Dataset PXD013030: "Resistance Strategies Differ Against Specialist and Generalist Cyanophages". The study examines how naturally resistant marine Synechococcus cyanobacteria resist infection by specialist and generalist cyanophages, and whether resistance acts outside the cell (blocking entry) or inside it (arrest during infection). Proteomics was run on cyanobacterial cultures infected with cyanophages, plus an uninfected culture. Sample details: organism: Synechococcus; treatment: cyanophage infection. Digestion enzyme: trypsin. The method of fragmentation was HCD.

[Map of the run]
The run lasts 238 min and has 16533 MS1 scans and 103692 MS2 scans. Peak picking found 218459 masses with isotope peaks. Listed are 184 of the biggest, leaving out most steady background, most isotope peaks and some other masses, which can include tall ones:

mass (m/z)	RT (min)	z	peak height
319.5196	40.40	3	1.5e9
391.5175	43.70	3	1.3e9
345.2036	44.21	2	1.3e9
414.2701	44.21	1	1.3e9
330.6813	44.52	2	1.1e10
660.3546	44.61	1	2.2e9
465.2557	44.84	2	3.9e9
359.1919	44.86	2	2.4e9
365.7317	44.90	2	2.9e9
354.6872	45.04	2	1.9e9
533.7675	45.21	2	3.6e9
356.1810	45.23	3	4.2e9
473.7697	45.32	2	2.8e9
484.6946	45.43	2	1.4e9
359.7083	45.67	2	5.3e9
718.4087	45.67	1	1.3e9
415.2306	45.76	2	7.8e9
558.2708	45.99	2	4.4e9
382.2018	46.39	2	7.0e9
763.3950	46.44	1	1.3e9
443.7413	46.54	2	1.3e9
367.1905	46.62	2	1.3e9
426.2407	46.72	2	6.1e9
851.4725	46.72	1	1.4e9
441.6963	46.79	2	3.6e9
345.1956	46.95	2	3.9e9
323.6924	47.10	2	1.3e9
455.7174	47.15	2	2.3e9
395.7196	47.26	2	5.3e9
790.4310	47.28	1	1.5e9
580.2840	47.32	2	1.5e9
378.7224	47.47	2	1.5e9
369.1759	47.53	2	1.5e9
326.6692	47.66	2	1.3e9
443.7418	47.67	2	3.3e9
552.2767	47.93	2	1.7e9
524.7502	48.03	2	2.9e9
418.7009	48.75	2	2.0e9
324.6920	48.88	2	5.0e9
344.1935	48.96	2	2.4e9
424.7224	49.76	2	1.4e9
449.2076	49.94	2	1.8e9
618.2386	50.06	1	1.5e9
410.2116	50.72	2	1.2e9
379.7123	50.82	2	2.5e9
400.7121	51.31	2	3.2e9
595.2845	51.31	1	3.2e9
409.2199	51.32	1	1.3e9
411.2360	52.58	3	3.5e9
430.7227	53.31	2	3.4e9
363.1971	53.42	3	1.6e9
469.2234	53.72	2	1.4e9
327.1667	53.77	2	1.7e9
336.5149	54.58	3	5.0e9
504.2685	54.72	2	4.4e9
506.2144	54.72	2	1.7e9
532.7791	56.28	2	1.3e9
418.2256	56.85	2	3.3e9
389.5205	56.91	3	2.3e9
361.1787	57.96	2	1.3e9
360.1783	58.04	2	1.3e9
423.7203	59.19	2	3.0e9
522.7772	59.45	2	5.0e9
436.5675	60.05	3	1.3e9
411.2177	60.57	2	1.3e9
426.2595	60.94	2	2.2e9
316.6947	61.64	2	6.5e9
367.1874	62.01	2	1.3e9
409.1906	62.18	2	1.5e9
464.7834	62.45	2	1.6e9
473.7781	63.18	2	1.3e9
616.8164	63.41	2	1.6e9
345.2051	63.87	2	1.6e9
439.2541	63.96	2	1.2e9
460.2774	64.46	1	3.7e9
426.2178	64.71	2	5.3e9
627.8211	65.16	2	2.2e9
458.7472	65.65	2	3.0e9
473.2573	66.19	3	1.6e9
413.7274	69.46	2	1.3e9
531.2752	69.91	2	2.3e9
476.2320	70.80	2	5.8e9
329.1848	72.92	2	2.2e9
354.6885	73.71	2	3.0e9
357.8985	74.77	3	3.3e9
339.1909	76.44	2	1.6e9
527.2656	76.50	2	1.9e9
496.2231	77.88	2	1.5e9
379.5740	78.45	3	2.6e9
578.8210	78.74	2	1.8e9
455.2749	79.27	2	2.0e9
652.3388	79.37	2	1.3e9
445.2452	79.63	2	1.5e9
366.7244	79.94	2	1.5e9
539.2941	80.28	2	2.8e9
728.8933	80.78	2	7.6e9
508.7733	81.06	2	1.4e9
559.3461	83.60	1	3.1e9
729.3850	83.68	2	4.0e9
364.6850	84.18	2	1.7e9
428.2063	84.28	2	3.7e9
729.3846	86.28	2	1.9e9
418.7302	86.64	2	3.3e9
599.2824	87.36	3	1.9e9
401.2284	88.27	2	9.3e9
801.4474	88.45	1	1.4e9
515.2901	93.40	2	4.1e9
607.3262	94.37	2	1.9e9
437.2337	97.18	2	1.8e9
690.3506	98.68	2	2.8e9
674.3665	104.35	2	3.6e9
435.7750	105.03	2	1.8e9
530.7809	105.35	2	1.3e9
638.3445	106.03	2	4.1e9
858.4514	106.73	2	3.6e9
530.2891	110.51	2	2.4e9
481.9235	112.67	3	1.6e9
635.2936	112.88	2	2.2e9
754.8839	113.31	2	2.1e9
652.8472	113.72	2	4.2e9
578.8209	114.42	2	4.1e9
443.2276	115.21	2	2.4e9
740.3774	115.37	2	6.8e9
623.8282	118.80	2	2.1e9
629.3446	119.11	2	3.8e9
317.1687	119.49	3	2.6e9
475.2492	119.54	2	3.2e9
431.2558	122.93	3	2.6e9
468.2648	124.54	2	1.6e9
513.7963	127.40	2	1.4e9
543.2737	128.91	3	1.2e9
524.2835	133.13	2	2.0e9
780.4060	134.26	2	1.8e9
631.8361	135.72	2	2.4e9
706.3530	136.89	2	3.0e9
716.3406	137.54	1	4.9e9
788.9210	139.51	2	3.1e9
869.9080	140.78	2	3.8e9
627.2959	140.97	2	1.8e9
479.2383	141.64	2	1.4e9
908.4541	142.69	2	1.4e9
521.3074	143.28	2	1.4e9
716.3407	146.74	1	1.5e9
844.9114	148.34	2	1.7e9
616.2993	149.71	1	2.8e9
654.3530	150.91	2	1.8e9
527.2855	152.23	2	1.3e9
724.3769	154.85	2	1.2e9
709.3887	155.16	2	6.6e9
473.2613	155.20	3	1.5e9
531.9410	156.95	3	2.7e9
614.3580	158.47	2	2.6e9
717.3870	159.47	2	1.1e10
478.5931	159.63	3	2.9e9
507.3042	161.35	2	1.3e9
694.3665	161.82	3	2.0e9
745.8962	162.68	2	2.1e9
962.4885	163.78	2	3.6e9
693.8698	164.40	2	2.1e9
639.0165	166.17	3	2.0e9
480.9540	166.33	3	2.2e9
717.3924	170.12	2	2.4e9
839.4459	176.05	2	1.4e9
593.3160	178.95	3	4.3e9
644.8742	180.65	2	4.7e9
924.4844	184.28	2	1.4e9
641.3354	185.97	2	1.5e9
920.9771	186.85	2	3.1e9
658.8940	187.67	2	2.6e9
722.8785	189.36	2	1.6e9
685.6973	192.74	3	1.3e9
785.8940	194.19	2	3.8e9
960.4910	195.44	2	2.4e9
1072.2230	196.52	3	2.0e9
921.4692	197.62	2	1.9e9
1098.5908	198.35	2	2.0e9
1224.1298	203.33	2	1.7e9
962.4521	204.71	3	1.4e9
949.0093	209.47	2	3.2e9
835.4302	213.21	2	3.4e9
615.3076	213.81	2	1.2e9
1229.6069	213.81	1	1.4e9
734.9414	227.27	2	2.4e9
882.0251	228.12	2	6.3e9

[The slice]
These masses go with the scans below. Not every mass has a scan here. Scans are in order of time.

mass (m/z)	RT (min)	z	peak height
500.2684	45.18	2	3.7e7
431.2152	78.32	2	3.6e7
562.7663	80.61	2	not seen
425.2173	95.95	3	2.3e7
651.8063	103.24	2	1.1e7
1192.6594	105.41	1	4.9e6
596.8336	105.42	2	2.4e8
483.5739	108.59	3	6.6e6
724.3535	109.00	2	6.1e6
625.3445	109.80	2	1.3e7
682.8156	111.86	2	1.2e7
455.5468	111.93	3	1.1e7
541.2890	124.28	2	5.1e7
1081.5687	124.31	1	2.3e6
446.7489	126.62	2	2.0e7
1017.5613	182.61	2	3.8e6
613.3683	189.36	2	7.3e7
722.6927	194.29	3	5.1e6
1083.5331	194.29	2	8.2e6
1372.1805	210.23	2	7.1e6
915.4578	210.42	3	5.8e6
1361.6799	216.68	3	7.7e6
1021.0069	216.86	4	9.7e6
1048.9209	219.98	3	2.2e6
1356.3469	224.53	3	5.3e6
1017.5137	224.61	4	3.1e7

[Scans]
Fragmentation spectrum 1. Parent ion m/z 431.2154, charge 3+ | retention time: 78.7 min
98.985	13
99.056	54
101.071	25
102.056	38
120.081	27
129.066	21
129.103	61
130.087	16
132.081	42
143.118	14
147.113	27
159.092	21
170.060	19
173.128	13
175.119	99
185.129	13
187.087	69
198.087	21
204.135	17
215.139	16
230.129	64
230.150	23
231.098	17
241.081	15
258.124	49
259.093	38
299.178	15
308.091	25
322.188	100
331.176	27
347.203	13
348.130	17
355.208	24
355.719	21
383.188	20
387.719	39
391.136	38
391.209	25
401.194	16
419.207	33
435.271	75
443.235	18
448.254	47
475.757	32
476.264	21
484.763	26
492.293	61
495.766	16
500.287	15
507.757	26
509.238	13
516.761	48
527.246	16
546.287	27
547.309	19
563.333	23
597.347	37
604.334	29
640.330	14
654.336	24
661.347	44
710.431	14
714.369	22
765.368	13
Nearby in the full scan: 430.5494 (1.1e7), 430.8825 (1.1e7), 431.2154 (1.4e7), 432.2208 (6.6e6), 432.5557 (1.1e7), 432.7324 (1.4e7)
Candidate sequences:
* AWEEIGGKPM[Oxidation]R at M+2 | probable, 85%
Interpreted peaks: 175.119 -> y1 +R, 419.207 -> y3 +PM[Oxidation], 661.347 -> y6 +GGK, 331.176 -> y6(2+), 387.719 -> y7(2+) +I, 516.761 -> y9(2+) +EE, 258.124 -> b2 +AW, 355.208 -> y3-CH4SO, 401.194 -> y3-H2O, 597.347 -> y6-CH4SO, 299.178 -> y6-CH4SO(2+), 710.431 -> y7-CH4SO, 355.719 -> y7-CH4SO(2+), 443.235 -> y8-H2O(2+), 484.763 -> y9-CH4SO(2+), 507.757 -> y9-H2O(2+), 230.129 -> a2, 102.056 -> immonium E, 159.092 -> immonium W

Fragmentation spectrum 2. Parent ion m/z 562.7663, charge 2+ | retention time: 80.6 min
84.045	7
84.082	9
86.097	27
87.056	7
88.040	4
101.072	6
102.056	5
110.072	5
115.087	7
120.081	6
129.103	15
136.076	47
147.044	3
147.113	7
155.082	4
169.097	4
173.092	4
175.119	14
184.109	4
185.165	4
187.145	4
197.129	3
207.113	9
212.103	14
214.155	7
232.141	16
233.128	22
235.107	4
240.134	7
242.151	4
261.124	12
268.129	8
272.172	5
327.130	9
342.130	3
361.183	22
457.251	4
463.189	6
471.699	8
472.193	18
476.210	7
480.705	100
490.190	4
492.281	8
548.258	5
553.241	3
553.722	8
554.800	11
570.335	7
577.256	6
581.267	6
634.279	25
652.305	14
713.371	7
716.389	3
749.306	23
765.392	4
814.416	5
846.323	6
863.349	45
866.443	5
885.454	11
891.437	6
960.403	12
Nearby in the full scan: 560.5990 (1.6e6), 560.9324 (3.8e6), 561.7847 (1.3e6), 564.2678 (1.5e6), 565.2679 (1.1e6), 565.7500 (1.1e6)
Candidate sequences:
* EETIAYGE[Carbamidomethyl]R | uncertain, 60%
Interpreted peaks: 175.119 -> y1 +R, 361.183 -> y2 +E[Carbamidomethyl], 581.267 -> y4 +YG, 652.305 -> y5 +A, 765.392 -> y6 +I, 866.443 -> y7 +T, 342.130 -> b3-H2O, 102.056 -> a1, 84.045 -> immonium E-H2O, 86.097 -> immonium L/I, 136.076 -> immonium Y

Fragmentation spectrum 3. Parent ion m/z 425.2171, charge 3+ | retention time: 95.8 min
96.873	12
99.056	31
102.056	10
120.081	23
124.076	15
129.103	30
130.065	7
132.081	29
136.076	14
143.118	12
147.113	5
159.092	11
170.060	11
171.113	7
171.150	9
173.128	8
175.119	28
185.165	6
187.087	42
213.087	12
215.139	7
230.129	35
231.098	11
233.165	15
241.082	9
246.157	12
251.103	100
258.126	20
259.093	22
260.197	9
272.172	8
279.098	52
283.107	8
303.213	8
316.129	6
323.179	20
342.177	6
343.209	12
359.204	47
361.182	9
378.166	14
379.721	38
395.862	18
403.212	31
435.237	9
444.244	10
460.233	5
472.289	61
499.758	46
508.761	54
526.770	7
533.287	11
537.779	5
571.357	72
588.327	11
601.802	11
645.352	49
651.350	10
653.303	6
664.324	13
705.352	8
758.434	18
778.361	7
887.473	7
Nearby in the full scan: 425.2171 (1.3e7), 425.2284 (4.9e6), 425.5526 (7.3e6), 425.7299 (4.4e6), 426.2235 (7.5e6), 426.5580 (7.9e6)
Candidate sequences:
* AWEEIGGKPMR | secure, 99%
Interpreted peaks: 175.119 -> y1 +R, 403.212 -> y3 +PM, 588.327 -> y5 +GK, 645.352 -> y6 +G, 323.179 -> y6(2+), 758.434 -> y7 +I, 379.721 -> y7(2+), 887.473 -> y8 +E, 444.244 -> y8(2+), 508.761 -> y9(2+) +E, 601.802 -> y10(2+) +W, 258.126 -> b2 +AW, 435.237 -> y8-H2O(2+), 499.758 -> y9-H2O(2+), 230.129 -> a2, 102.056 -> immonium E, 159.092 -> immonium W

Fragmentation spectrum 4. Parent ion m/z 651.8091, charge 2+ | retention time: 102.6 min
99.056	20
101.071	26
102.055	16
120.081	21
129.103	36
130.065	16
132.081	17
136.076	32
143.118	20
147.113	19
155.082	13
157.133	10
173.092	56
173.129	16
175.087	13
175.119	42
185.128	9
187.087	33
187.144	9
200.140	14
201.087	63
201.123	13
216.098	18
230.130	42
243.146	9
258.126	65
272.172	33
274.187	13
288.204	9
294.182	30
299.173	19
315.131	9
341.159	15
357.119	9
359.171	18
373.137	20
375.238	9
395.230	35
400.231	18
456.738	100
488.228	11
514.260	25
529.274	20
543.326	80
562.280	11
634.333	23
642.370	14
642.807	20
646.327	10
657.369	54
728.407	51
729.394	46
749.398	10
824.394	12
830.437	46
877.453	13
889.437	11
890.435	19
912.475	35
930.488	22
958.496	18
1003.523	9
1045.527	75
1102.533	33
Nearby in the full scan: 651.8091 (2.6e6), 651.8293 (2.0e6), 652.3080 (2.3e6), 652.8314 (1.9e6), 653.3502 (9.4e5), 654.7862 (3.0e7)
Candidate sequences:
* AEGDW[Oxidation]ANPASIR | probable, 90%
Interpreted peaks: 175.119 -> y1 +R, 288.204 -> y2 +I, 375.238 -> y3 +S, 543.326 -> y5 +PA, 657.369 -> y6 +N, 728.407 -> y7 +A, 930.488 -> y8 +W[Oxidation], 1102.533 -> y10 +GD, 201.087 -> b2 +AE, 373.137 -> b4 +GD, 912.475 -> y8-H2O, 456.738 -> y8-H2O(2+), 173.092 -> a2, 642.807 -> precursor-H2O(2+), 173.129 -> internal SI-CO, 201.123 -> internal SI, 102.055 -> immonium E

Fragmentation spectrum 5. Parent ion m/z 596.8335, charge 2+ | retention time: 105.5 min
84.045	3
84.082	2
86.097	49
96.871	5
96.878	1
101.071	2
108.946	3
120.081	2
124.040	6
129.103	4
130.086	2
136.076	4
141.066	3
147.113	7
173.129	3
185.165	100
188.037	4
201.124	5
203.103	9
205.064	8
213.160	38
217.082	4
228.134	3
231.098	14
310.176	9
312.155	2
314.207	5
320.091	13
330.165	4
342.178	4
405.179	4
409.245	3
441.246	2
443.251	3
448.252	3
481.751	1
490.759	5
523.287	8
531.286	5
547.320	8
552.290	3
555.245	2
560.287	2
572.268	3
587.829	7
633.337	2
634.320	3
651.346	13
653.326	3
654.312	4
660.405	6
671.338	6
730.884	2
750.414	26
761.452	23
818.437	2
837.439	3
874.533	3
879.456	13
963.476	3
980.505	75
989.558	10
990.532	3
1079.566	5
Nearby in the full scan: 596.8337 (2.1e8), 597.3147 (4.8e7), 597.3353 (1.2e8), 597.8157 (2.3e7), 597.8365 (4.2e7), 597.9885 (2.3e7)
Candidate sequences:
* LVTEVQNVYK | secure, 99%
Interpreted peaks: 147.113 -> y1 +K, 310.176 -> y2 +Y, 409.245 -> y3 +V, 523.287 -> y4 +N, 651.346 -> y5 +Q, 750.414 -> y6 +V, 879.456 -> y7 +E, 980.505 -> y8 +T, 490.759 -> y8(2+), 1079.566 -> y9 +V, 213.160 -> b2 +LV, 314.207 -> b3 +T, 443.251 -> b4 +E, 129.103 -> y1-H2O, 130.086 -> y1-NH3, 634.320 -> y5-NH3, 963.476 -> y8-NH3, 481.751 -> y8-H2O(2+), 531.286 -> y9-H2O(2+), 185.165 -> a2, 587.829 -> precursor-H2O(2+), 173.129 -> internal VT-CO, 201.124 -> internal VT, 203.103 -> internal TE-CO, 228.134 -> internal VQ, 231.098 -> internal TE, 312.155 -> internal VTE-H2O, 330.165 -> internal VTE, 342.178 -> internal VQN, 441.246 -> internal VQNV, 84.045 -> immonium E-H2O, 84.082 -> immonium K-NH3, 86.097 -> immonium L/I, 101.071 -> immonium Q, 136.076 -> immonium Y
Likely also present: GM[Oxidation]DITIVTTAR (2+), giving 205.064 -> b2, 320.091 -> b3, 448.252 -> y4, 547.320 -> y5, 660.405 -> y6, 761.452 -> y7, 874.533 -> y8, 989.558 -> y9

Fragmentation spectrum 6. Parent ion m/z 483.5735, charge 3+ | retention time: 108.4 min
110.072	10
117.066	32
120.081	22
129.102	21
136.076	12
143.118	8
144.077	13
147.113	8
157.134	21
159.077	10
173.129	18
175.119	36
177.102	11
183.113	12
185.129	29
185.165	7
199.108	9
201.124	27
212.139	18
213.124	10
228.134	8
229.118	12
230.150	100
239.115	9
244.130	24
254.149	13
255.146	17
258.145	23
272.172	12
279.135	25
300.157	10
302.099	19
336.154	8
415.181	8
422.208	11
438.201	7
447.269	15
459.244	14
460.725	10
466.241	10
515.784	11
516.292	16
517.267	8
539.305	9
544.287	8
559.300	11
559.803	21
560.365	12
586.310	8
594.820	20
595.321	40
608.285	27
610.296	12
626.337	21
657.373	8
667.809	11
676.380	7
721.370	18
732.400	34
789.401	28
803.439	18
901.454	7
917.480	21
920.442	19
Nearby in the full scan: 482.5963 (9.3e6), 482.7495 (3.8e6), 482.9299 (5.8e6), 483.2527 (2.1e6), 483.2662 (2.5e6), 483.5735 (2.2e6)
Candidate sequences:
* LDDALMYSHQVR at M+1 | secure, 99%
Interpreted peaks: 175.119 -> y1 +R, 539.305 -> y4 +HQV, 626.337 -> y5 +S, 789.401 -> y6 +Y, 920.442 -> y7 +M, 460.725 -> y7(2+), 517.267 -> y8(2+) +L, 610.296 -> y10(2+) +DA, 667.809 -> y11(2+) +D, 229.118 -> b2 +LD, 415.181 -> b4 +DA, 201.124 -> a2, 300.157 -> internal DAL, 302.099 -> internal DDA, 110.072 -> immonium H, 136.076 -> immonium Y

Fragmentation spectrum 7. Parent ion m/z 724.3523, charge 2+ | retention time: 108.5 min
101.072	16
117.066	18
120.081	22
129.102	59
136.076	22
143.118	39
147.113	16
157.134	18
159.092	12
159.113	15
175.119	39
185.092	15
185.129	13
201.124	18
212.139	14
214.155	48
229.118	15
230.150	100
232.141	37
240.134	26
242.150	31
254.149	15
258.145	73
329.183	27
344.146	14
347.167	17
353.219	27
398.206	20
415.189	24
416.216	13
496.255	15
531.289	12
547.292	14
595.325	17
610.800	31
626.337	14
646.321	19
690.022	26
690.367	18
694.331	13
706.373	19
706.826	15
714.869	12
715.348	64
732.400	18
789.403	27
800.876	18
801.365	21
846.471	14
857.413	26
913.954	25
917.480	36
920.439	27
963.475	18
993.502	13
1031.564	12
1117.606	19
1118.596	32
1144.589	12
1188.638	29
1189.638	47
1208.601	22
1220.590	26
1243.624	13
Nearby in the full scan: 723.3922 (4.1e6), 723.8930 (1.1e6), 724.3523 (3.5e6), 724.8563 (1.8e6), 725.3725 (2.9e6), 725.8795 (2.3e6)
Candidate sequences:
* LDDALMYSHQVR | secure, 98%
Interpreted peaks: 175.119 -> y1 +R, 626.337 -> y5, 789.403 -> y6 +Y, 920.439 -> y7 +M, 229.118 -> b2 +LD, 344.146 -> b3 +D, 415.189 -> b4 +A, 201.124 -> a2, 715.348 -> precursor-H2O(2+), 101.072 -> immonium Q, 136.076 -> immonium Y

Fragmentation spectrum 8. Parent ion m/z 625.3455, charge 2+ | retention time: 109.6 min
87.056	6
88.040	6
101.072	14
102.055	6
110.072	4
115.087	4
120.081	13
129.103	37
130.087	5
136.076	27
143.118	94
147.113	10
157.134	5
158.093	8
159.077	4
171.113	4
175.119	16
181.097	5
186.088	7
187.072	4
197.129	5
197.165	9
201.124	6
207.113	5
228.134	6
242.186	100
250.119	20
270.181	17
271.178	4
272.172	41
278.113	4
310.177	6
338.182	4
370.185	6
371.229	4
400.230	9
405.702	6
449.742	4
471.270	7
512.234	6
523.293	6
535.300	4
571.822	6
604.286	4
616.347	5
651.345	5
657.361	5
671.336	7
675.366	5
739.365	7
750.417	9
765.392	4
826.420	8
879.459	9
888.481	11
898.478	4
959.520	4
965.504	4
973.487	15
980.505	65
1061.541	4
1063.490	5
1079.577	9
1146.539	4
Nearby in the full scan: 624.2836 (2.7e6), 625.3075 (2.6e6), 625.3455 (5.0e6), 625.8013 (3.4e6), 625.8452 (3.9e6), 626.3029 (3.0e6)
Compared with scan 5, the neutral mass is about 57.02 Da heavier. Shared peaks include scan 5's y1, y2, y4, y5, y6, y7, y8 and y9. Shifted by that mass: that scan's b2 to 270.181, b3 to 371.229.
Candidate sequences:
* [Carbamidomethyl]-LVTEVQNVYK | probable, 85%
Interpreted peaks: 147.113 -> y1 +K, 310.177 -> y2 +Y, 523.293 -> y4 +NV, 651.345 -> y5 +Q, 750.417 -> y6 +V, 879.459 -> y7 +E, 980.505 -> y8 +T, 1079.577 -> y9 +V, 171.113 -> b1 +[Carbamidomethyl]-L, 270.181 -> b2 +V, 371.229 -> b3 +T, 129.103 -> y1-H2O, 130.087 -> y1-NH3, 143.118 -> a1, 242.186 -> a2, 201.124 -> internal VT, 228.134 -> internal VQ, 87.056 -> immonium N, 101.072 -> immonium Q, 102.055 -> immonium E, 136.076 -> immonium Y

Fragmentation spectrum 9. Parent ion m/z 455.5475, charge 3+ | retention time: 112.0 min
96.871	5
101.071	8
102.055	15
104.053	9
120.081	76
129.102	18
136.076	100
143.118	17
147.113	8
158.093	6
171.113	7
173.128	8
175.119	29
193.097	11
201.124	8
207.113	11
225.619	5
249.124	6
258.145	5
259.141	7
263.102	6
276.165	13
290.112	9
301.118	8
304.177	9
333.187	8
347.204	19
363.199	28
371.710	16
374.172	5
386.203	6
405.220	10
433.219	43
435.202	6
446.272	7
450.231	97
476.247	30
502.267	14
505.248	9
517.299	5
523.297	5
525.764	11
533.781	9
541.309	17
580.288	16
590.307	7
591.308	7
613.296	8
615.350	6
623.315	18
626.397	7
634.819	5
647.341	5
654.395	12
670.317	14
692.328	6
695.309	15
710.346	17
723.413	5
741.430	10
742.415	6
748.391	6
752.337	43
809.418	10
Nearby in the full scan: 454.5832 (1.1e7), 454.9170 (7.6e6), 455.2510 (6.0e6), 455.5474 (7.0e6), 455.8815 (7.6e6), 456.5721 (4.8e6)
Candidate sequences:
* RFEFDGYSSTR | secure, 99%
Interpreted peaks: 175.119 -> y1 +R, 276.165 -> y2 +T, 363.199 -> y3 +S, 450.231 -> y4 +S, 225.619 -> y4(2+), 613.296 -> y5 +Y, 670.317 -> y6 +G, 304.177 -> b2 +RF, 433.219 -> b3 +E, 580.288 -> b4 +F, 695.309 -> b5 +D, 752.337 -> b6 +G, 158.093 -> y1-NH3, 259.141 -> y2-NH3, 263.102 -> internal FD, 102.055 -> immonium E, 120.081 -> immonium F, 136.076 -> immonium Y

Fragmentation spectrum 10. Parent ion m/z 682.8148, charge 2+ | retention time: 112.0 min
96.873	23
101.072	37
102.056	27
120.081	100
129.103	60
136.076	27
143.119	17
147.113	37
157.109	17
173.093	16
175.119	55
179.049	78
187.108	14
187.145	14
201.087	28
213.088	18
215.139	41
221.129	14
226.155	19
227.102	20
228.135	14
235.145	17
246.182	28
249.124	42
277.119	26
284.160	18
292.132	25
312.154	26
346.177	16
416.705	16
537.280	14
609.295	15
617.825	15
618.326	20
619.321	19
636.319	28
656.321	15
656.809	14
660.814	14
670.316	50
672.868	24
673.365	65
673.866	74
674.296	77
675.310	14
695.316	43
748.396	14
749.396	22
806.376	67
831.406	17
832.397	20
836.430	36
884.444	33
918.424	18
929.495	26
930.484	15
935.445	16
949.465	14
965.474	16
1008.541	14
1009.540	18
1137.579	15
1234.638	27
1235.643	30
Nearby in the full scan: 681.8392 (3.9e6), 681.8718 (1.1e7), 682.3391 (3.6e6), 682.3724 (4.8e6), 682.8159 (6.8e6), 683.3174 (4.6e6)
The same neutral mass as scan 9, in a different charge state and at about the same time. The peaks in common include scan 9's b5, y1 and y6.
Candidate sequences:
* RFEFDGYSSTR | uncertain, 60%
Interpreted peaks: 175.119 -> y1 +R, 670.316 -> y6, 695.316 -> b5, 157.109 -> y1-H2O, 346.177 -> y3-NH3, 674.296 -> precursor-NH3(2+), 102.056 -> immonium E, 120.081 -> immonium F, 136.076 -> immonium Y

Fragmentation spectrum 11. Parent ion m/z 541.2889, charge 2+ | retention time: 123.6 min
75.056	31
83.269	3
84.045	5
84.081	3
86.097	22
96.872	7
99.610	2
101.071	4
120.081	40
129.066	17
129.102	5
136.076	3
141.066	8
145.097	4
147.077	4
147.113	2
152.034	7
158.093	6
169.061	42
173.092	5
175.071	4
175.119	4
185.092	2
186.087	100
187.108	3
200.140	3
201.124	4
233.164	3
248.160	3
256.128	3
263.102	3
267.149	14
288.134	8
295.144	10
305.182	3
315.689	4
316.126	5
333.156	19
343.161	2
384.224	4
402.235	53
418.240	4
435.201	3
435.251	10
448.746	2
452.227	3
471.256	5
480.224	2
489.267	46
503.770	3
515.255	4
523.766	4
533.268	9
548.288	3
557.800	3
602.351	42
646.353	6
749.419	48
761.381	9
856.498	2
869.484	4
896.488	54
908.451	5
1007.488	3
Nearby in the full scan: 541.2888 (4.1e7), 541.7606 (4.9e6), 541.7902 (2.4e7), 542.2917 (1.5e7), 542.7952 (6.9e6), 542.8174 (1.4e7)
Candidate sequences:
* GQFFISPGTK | secure, 99%
Interpreted peaks: 147.113 -> y1 +K, 248.160 -> y2 +T, 305.182 -> y3 +G, 402.235 -> y4 +P, 489.267 -> y5 +S, 602.351 -> y6 +I, 749.419 -> y7 +F, 896.488 -> y8 +F, 448.746 -> y8(2+), 186.087 -> b2 +GQ, 333.156 -> b3 +F, 480.224 -> b4 +F, 129.102 -> y1-H2O, 384.224 -> y4-H2O, 471.256 -> y5-H2O, 503.770 -> y9-H2O(2+), 169.061 -> b2-NH3, 316.126 -> b3-NH3, 158.093 -> a2, 452.227 -> a4, 185.092 -> internal SP, 201.124 -> internal IS, 256.128 -> internal PGT, 267.149 -> internal FF-CO, 295.144 -> internal FF, 343.161 -> internal SPGT, 84.045 -> immonium Q-NH3, 84.081 -> immonium K-NH3, 86.097 -> immonium L/I, 101.071 -> immonium Q, 120.081 -> immonium F

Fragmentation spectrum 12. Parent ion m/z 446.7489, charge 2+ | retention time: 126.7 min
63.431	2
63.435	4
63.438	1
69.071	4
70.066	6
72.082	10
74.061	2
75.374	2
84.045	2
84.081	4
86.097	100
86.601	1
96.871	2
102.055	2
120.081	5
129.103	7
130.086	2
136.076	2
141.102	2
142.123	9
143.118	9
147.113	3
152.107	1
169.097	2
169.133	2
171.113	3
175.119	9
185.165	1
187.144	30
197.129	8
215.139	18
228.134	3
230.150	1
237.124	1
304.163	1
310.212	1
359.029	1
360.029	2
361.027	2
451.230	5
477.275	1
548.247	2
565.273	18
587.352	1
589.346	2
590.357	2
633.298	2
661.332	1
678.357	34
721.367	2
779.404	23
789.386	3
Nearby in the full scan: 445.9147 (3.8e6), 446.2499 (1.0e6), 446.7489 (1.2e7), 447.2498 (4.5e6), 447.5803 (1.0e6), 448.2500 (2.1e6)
Candidate sequences:
* ITLNFER | secure, 99%
Interpreted peaks: 175.119 -> y1 +R, 304.163 -> y2 +E, 451.230 -> y3 +F, 565.273 -> y4 +N, 678.357 -> y5 +L, 779.404 -> y6 +T, 215.139 -> b2 +IT, 548.247 -> y4-NH3, 661.332 -> y5-NH3, 197.129 -> b2-H2O, 310.212 -> b3-H2O, 187.144 -> a2, 228.134 -> internal LN, 74.061 -> immonium T, 84.045 -> immonium E-H2O, 86.097 -> immonium L/I, 102.055 -> immonium E, 120.081 -> immonium F

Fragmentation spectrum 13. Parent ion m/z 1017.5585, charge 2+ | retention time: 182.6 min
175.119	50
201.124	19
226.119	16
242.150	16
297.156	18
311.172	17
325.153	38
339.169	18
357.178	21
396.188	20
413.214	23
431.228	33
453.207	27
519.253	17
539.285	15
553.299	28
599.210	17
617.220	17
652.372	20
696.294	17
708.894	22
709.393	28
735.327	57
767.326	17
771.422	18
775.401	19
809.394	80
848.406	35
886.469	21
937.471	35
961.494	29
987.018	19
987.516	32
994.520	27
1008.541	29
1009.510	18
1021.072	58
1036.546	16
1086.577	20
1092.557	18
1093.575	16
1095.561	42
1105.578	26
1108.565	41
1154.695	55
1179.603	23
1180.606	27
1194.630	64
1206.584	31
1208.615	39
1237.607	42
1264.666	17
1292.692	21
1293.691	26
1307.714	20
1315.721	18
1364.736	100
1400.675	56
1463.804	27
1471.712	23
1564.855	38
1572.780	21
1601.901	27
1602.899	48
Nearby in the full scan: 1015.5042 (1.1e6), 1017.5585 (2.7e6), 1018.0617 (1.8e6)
Candidate sequences:
* EVGALTVGIVTK[Carbamidomethyl]PFGFEGR | favoured, 75%
Interpreted peaks: 175.119 -> y1 +R, 809.394 -> y7, 994.520 -> y8 +K[Carbamidomethyl], 1095.561 -> y9 +T, 1194.630 -> y10 +V, 1307.714 -> y11 +I, 1364.736 -> y12 +G, 1463.804 -> y13 +V, 1564.855 -> y14 +T, 357.178 -> b4, 339.169 -> b4-H2O, 553.299 -> b6-H2O, 652.372 -> b7-H2O, 709.393 -> b8-H2O, 201.124 -> a2, 242.150 -> internal GAL

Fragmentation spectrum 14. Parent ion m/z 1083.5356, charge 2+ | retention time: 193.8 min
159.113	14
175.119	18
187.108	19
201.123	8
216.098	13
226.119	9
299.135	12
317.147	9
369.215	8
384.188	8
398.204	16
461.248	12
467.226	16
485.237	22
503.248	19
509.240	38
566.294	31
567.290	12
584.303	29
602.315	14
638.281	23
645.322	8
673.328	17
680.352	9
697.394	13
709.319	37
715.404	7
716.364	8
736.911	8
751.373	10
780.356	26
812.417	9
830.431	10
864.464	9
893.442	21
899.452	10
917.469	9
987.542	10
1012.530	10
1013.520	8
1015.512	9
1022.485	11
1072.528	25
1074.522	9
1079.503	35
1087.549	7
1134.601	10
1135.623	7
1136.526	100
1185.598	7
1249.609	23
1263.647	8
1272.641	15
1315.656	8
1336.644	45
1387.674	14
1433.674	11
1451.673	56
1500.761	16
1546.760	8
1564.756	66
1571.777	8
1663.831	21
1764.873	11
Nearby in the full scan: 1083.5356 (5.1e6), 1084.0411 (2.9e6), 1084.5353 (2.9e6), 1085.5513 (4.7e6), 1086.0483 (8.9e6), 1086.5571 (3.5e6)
Candidate sequences:
* SVSQTVLDSLGGELAAEGGM[Oxidation]TK | secure, 99%
Interpreted peaks: 509.240 -> y5, 638.281 -> y6 +E, 709.319 -> y7 +A, 780.356 -> y8 +A, 893.442 -> y9 +L, 1022.485 -> y10 +E, 1079.503 -> y11 +G, 1136.526 -> y12 +G, 1249.609 -> y13 +L, 1336.644 -> y14 +S, 1451.673 -> y15 +D, 1564.756 -> y16 +L, 1663.831 -> y17 +V, 1764.873 -> y18 +T, 187.108 -> b2 +SV, 503.248 -> b5 +SQT, 602.315 -> b6 +V, 715.404 -> b7 +L, 830.431 -> b8 +D, 645.322 -> y7-CH4SO, 716.364 -> y8-CH4SO, 1015.512 -> y11-CH4SO, 1072.528 -> y12-CH4SO, 1272.641 -> y14-CH4SO, 1387.674 -> y15-CH4SO, 1433.674 -> y15-H2O, 1500.761 -> y16-CH4SO, 384.188 -> b4-H2O, 485.237 -> b5-H2O, 584.303 -> b6-H2O, 697.394 -> b7-H2O, 812.417 -> b8-H2O, 899.452 -> b9-H2O, 1012.530 -> b10-H2O, 1013.520 -> b10-NH3, 159.113 -> a2, 1074.522 -> precursor-H2O(2+), 201.123 -> internal TV, 216.098 -> internal SQ, 299.135 -> internal SQT-H2O, 317.147 -> internal SQT

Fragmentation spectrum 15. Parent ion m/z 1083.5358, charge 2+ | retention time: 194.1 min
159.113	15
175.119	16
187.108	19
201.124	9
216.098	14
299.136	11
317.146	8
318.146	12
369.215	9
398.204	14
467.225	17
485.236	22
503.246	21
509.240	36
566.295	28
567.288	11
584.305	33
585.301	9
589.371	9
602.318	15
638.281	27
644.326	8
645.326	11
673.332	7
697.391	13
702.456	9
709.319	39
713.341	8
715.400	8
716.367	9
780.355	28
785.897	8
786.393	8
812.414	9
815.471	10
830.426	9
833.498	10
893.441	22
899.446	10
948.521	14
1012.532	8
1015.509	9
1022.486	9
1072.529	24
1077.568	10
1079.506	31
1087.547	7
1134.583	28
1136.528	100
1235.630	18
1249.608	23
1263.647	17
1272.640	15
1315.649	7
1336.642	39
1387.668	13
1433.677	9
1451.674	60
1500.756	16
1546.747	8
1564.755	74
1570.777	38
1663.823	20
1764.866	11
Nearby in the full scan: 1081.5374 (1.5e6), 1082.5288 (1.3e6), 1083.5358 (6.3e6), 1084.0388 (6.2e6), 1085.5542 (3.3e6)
Same precursor as scan 14 and at about the same time. Recurring here: that scan's y11, y12, y13, y14, y15, y16, y17 and y18.
Candidate sequences:
* SVSQTVLDSLGGELAAEGGM[Oxidation]TK | secure, 99%
Interpreted peaks: 509.240 -> y5, 638.281 -> y6 +E, 709.319 -> y7 +A, 780.355 -> y8 +A, 893.441 -> y9 +L, 1022.486 -> y10 +E, 1079.506 -> y11 +G, 1136.528 -> y12 +G, 1249.608 -> y13 +L, 1336.642 -> y14 +S, 1451.674 -> y15 +D, 1564.755 -> y16 +L, 1663.823 -> y17 +V, 1764.866 -> y18 +T, 187.108 -> b2 +SV, 503.246 -> b5 +SQT, 602.318 -> b6 +V, 715.400 -> b7 +L, 830.426 -> b8 +D, 1015.509 -> y11-CH4SO, 1072.529 -> y12-CH4SO, 1272.640 -> y14-CH4SO, 1387.668 -> y15-CH4SO, 1500.756 -> y16-CH4SO, 1546.747 -> y16-H2O, 485.236 -> b5-H2O, 584.305 -> b6-H2O, 697.391 -> b7-H2O, 812.414 -> b8-H2O, 899.446 -> b9-H2O, 1012.532 -> b10-H2O, 159.113 -> a2, 201.124 -> internal TV, 216.098 -> internal SQ, 299.136 -> internal SQT-H2O, 317.146 -> internal SQT

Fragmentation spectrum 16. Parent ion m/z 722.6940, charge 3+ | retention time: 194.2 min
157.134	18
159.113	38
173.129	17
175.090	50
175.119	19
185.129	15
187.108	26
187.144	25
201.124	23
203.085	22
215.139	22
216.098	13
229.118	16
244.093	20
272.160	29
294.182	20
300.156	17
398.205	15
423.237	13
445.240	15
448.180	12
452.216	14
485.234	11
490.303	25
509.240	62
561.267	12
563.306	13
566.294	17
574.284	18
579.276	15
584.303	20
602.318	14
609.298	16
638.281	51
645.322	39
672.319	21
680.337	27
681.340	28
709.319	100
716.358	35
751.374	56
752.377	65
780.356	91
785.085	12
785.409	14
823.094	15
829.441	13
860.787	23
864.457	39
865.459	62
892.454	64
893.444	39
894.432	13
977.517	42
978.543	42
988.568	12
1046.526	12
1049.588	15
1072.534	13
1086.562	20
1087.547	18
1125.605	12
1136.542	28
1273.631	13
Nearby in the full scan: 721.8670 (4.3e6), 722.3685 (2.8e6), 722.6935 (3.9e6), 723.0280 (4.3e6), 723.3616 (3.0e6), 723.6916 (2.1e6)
Same neutral mass as scan 15, in a different charge state and at about the same time. Shared peaks include scan 15's b2, b6, y5, y6, y7, y8 and y9.
Candidate sequences:
* SVSQTVLDSLGGELAAEGGM[Oxidation]TK | probable, 90%
Interpreted peaks: 452.216 -> y4, 509.240 -> y5 +G, 638.281 -> y6 +E, 709.319 -> y7 +A, 780.356 -> y8 +A, 893.444 -> y9 +L, 187.108 -> b2 +SV, 602.318 -> b6, 1273.631 -> b13, 445.240 -> y5-CH4SO, 574.284 -> y6-CH4SO, 645.322 -> y7-CH4SO, 716.358 -> y8-CH4SO, 829.441 -> y9-CH4SO, 1072.534 -> y12-CH4SO, 485.234 -> b5-H2O, 584.303 -> b6-H2O, 159.113 -> a2, 244.093 -> internal GGE, 300.156 -> internal GEL
Likely also present: SGYSALIAAADTFR (2+), giving 175.119 -> y1, 423.237 -> y3, 579.276 -> b6, 609.298 -> y5, 680.337 -> y6, 751.374 -> y7, 864.457 -> y8

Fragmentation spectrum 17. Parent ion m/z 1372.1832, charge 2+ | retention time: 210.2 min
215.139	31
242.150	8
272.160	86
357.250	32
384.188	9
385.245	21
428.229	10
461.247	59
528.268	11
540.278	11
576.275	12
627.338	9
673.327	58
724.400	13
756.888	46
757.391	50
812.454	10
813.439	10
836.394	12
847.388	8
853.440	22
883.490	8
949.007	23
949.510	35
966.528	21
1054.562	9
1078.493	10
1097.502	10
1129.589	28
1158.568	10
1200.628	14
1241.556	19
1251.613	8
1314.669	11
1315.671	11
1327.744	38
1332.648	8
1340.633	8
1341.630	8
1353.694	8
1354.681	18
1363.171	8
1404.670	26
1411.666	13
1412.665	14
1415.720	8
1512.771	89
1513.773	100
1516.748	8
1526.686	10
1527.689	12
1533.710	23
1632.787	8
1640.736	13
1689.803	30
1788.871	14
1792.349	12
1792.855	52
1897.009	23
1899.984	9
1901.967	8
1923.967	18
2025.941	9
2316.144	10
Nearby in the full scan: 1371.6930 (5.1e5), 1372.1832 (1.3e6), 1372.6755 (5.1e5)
Candidate sequences:
* QLWPSTEIVGVEPVDADAMTQSLEK | probable, 90%
Interpreted peaks: 1404.670 -> y13, 1533.710 -> y14 +E, 1632.787 -> y15 +V, 1689.803 -> y16 +G, 1788.871 -> y17 +V, 1901.967 -> y18 +I, 2316.144 -> y22, 1158.568 -> y22(2+), 1251.613 -> y23(2+) +W, 242.150 -> b2 +QL, 428.229 -> b3 +W, 1054.562 -> b9, 836.394 -> y16-H2O(2+), 1363.171 -> precursor-H2O(2+)

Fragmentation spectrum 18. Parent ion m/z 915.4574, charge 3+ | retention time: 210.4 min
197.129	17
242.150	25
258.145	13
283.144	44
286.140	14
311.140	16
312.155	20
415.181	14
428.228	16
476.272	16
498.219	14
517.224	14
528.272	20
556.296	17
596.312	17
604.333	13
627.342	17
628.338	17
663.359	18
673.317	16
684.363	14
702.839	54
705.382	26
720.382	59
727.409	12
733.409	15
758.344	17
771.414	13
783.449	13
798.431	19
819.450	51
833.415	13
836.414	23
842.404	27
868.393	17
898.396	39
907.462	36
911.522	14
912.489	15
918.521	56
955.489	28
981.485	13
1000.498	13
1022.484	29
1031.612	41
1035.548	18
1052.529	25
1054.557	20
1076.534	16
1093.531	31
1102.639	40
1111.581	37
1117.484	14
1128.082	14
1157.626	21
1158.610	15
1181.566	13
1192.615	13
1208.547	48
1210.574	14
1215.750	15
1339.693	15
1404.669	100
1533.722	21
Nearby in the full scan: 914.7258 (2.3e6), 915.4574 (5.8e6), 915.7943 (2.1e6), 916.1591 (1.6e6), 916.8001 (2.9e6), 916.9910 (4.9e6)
Candidate sequences:
* QLWPSTEIVGVEPVDADAMTQSLEK at M+1 | secure, 98%
Interpreted peaks: 476.272 -> y4, 604.333 -> y5 +Q, 705.382 -> y6 +T, 836.414 -> y7 +M, 907.462 -> y8 +A, 1022.484 -> y9 +D, 1093.531 -> y10 +A, 1208.547 -> y11 +D, 1404.669 -> y13 +PV, 702.839 -> y13(2+), 1533.722 -> y14 +E, 242.150 -> b2 +QL, 428.228 -> b3 +W, 842.404 -> b7, 955.489 -> b8 +I, 1054.557 -> b9 +V, 1111.581 -> b10 +G, 1339.693 -> b12 +VE, 258.145 -> y2-H2O, 197.129 -> internal PV, 286.140 -> internal PST, 312.155 -> internal PVD, 415.181 -> internal PSTE, 498.219 -> internal PVDAD

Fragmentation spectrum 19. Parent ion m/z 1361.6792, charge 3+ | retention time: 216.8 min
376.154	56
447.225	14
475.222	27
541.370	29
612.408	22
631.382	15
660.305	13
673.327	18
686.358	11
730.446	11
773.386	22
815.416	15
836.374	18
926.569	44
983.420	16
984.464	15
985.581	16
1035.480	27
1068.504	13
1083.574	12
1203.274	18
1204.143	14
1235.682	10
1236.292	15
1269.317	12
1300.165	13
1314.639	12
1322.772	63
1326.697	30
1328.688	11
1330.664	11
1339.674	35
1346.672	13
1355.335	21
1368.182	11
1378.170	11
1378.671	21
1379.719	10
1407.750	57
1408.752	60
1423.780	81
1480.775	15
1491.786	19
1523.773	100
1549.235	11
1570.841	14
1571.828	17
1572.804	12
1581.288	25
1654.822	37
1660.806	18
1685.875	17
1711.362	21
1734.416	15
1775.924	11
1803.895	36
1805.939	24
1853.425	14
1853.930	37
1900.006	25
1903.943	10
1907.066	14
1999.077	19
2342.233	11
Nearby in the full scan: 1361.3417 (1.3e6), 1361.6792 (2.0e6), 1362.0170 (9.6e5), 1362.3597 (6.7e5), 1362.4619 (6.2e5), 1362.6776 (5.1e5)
Candidate sequences:
* M[Oxidation]EVVGQLFDPTLHEAVLREESTEQPEDVVIEELQR at M+2 | probable, 90%
Interpreted peaks: 985.581 -> y8, 1326.697 -> y11 +PED, 1368.182 -> y23(2+), 1523.773 -> y26(2+) +PTL, 1581.288 -> y27(2+) +D, 1654.822 -> y28(2+) +F, 1711.362 -> y29(2+) +L, 1803.895 -> y31(2+) +GQ, 1853.425 -> y32(2+) +V, 376.154 -> b3 +M[Oxidation]EV, 475.222 -> b4 +V, 660.305 -> b6 +GQ, 773.386 -> b7 +L, 1035.480 -> b9 +FD, 1346.672 -> b12 +PTL, 1378.170 -> b24(2+), 1083.574 -> y9-NH3, 447.225 -> a4, 1339.674 -> precursor-CH4SO(3+), 1355.335 -> precursor-NH3(3+), 1378.671 -> b24(2+) M+1, 1853.930 -> y32(2+) M+1

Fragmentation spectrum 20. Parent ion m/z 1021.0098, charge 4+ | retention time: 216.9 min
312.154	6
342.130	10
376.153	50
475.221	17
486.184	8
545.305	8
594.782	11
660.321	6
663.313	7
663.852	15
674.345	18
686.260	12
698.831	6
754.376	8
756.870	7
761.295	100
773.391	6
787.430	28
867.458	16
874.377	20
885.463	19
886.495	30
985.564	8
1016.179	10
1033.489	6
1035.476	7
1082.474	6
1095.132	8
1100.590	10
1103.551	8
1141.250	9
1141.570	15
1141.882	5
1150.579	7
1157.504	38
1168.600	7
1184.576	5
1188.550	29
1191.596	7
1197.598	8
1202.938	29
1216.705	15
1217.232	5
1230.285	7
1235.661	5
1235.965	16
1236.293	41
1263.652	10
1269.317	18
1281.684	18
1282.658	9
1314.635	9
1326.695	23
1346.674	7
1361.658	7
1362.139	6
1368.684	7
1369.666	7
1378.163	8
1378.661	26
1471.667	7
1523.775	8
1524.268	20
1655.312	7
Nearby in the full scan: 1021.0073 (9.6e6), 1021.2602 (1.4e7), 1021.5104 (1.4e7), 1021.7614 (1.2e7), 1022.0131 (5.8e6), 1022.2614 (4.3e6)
Candidate sequences:
* M[Oxidation]EVVGQLFDPTLHEAVLREESTEQPEDVVIEELQR | probable, 90%
Interpreted peaks: 545.305 -> y4, 674.345 -> y5 +E, 787.430 -> y6 +I, 886.495 -> y7 +V, 985.564 -> y8 +V, 1100.590 -> y9 +D, 1326.695 -> y11 +PE, 663.852 -> y11(2+), 1523.775 -> y26(2+), 1016.179 -> y26(3+), 1103.551 -> y28(3+) +FD, 1141.250 -> y29(3+) +L, 1202.938 -> y31(3+) +GQ, 1235.965 -> y32(3+) +V, 376.153 -> b3 +M[Oxidation]EV, 475.221 -> b4 +V, 773.391 -> b7 +GQL, 1035.476 -> b9 +FD, 1346.674 -> b12 +PTL, 1378.163 -> b24(2+), 1141.570 -> y19-NH3(2+), 312.154 -> b3-CH4SO, 1369.666 -> b24-NH3(2+), 342.130 -> internal PED, 1236.293 -> y32(3+) M+1, 1524.268 -> y26(2+) M+1
Likely also present: SIAEAVGSGLPWLPGSEDAEG (2+), giving 761.295 -> y8, 874.377 -> y9, 885.463 -> b10, 1157.504 -> y11, 1168.600 -> b12, 1281.684 -> b13, 1471.667 -> y15

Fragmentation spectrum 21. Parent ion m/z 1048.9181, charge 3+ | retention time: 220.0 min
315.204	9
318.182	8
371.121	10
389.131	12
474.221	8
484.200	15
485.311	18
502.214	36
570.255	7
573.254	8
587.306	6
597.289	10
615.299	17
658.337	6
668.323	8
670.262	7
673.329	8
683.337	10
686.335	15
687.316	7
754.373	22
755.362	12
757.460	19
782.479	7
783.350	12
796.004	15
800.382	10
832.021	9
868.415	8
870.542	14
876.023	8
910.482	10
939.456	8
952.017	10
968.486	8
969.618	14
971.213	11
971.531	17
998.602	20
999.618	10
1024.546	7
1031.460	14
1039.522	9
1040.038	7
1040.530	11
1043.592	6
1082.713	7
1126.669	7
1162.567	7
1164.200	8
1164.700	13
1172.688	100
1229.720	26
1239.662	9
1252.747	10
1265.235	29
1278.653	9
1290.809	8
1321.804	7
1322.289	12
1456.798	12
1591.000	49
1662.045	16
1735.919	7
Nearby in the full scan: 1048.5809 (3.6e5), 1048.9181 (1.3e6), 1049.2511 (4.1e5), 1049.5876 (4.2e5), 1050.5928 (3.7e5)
Candidate sequences:
* DGSELIANPGGETQLAPGQLLIVLGSKPQLK at M+1 | probable, 90%
Interpreted peaks: 485.311 -> y4, 757.460 -> y7 +GSK, 870.542 -> y8 +L, 969.618 -> y9 +V, 1082.713 -> y10 +I, 1591.000 -> y15, 796.004 -> y15(2+), 1662.045 -> y16 +A, 1172.688 -> y23(2+), 1229.720 -> y24(2+) +N, 1265.235 -> y25(2+) +A, 389.131 -> b4, 502.214 -> b5 +L, 615.299 -> b6 +I, 686.335 -> b7 +A, 800.382 -> b8 +N, 371.121 -> b4-H2O, 484.200 -> b5-H2O, 597.289 -> b6-H2O, 668.323 -> b7-H2O, 783.350 -> b8-NH3, 474.221 -> a5, 587.306 -> a6, 570.255 -> internal PGGETQ

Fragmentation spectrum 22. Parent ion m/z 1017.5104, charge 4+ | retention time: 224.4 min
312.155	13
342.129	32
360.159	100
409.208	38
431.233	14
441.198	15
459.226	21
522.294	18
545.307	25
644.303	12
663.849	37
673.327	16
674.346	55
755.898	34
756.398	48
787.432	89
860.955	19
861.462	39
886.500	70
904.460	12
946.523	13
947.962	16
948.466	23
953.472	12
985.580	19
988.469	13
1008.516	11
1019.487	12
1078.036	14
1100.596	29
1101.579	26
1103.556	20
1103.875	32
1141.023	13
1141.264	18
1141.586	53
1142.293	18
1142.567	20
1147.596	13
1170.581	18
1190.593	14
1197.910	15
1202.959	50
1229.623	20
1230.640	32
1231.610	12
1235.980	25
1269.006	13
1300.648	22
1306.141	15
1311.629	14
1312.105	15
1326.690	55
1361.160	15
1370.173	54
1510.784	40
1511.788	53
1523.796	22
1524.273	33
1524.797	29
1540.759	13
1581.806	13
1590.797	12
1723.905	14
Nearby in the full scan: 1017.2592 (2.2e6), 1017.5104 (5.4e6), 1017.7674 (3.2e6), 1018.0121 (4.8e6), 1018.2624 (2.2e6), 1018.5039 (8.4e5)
Candidate sequences:
* MEVVGQLFDPTLHEAVLREESTEQPEDVVIEELQR at M+2 | secure, 98%
Interpreted peaks: 545.307 -> y4, 674.346 -> y5 +E, 787.432 -> y6 +I, 886.500 -> y7 +V, 985.580 -> y8 +V, 1100.596 -> y9 +D, 1229.623 -> y10 +E, 1326.690 -> y11 +P, 663.849 -> y11(2+), 1523.796 -> y26(2+), 1103.556 -> y28(3+) +FD, 1141.264 -> y29(3+) +L, 1202.959 -> y31(3+) +GQ, 1235.980 -> y32(3+) +V, 1269.006 -> y33(3+) +V, 360.159 -> b3 +MEV, 459.226 -> b4 +V, 644.303 -> b6 +GQ, 904.460 -> b8 +LF, 1019.487 -> b9 +D, 1147.596 -> b20(2+), 1306.141 -> b23(2+) +STE, 1370.173 -> b24(2+) +Q, 1540.759 -> b27(2+) +PED, 1190.593 -> y20-H2O(2+), 1361.160 -> b24-H2O(2+), 431.233 -> a4, 342.129 -> internal PED, 441.198 -> internal PEDV

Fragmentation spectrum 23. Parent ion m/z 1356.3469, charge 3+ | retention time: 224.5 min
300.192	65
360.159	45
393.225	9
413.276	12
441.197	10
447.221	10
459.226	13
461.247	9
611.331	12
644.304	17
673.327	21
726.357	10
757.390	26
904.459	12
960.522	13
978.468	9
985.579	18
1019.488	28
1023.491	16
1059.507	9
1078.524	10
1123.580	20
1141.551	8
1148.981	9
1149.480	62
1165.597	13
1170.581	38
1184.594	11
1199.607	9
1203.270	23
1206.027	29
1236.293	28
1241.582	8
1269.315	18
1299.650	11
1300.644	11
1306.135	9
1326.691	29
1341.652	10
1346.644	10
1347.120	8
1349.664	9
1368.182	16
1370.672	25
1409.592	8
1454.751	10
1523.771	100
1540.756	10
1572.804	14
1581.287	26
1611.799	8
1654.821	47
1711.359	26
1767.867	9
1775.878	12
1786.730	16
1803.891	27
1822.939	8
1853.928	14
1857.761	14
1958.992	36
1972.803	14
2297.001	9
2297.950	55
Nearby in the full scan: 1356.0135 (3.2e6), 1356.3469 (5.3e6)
Candidate sequences:
* MEVVGQLFDPTLHEAVLREESTEQPEDVVIEELQR at M+2 | probable, 90%
Interpreted peaks: 985.579 -> y8, 1326.691 -> y11 +PED, 1454.751 -> y12 +Q, 1199.607 -> y20(2+), 1299.650 -> y22(2+) +EA, 1368.182 -> y23(2+) +H, 1523.771 -> y26(2+) +PTL, 1581.287 -> y27(2+) +D, 1654.821 -> y28(2+) +F, 1711.359 -> y29(2+) +L, 1803.891 -> y31(2+) +GQ, 360.159 -> b3 +MEV, 459.226 -> b4 +V, 644.304 -> b6 +GQ, 757.390 -> b7 +L, 904.459 -> b8 +F, 1019.488 -> b9 +D, 1306.135 -> b23(2+), 1141.551 -> y19-NH3(2+), 1958.992 -> y34-NH3(2+), 1349.664 -> precursor-H2O(3+), 441.197 -> internal PEDV

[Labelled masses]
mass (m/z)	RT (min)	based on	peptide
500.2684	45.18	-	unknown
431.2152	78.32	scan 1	AWEEIGGKPM[Oxidation]R at M+2
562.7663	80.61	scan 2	EETIAYGE[Carbamidomethyl]R (uncertain)
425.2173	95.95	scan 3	AWEEIGGKPMR
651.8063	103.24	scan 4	AEGDW[Oxidation]ANPASIR
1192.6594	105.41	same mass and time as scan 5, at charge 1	LVTEVQNVYK
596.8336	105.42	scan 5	LVTEVQNVYK
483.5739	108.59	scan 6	LDDALMYSHQVR at M+1
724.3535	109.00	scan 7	LDDALMYSHQVR
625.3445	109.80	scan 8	[Carbamidomethyl]-LVTEVQNVYK
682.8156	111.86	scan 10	RFEFDGYSSTR (uncertain)
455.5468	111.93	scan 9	RFEFDGYSSTR
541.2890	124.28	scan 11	GQFFISPGTK
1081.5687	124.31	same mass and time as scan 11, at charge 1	GQFFISPGTK
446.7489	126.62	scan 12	ITLNFER
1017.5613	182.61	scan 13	EVGALTVGIVTK[Carbamidomethyl]PFGFEGR (uncertain)
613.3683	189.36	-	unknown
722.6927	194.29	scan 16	SVSQTVLDSLGGELAAEGGM[Oxidation]TK
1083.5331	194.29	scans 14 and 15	SVSQTVLDSLGGELAAEGGM[Oxidation]TK
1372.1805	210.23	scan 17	QLWPSTEIVGVEPVDADAMTQSLEK
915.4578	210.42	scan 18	QLWPSTEIVGVEPVDADAMTQSLEK at M+1
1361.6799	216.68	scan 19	M[Oxidation]EVVGQLFDPTLHEAVLREESTEQPEDVVIEELQR at M+2
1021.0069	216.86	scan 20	M[Oxidation]EVVGQLFDPTLHEAVLREESTEQPEDVVIEELQR
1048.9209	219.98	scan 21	DGSELIANPGGETQLAPGQLLIVLGSKPQLK at M+1
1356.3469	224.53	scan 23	MEVVGQLFDPTLHEAVLREESTEQPEDVVIEELQR at M+2
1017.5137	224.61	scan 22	MEVVGQLFDPTLHEAVLREESTEQPEDVVIEELQR at M+2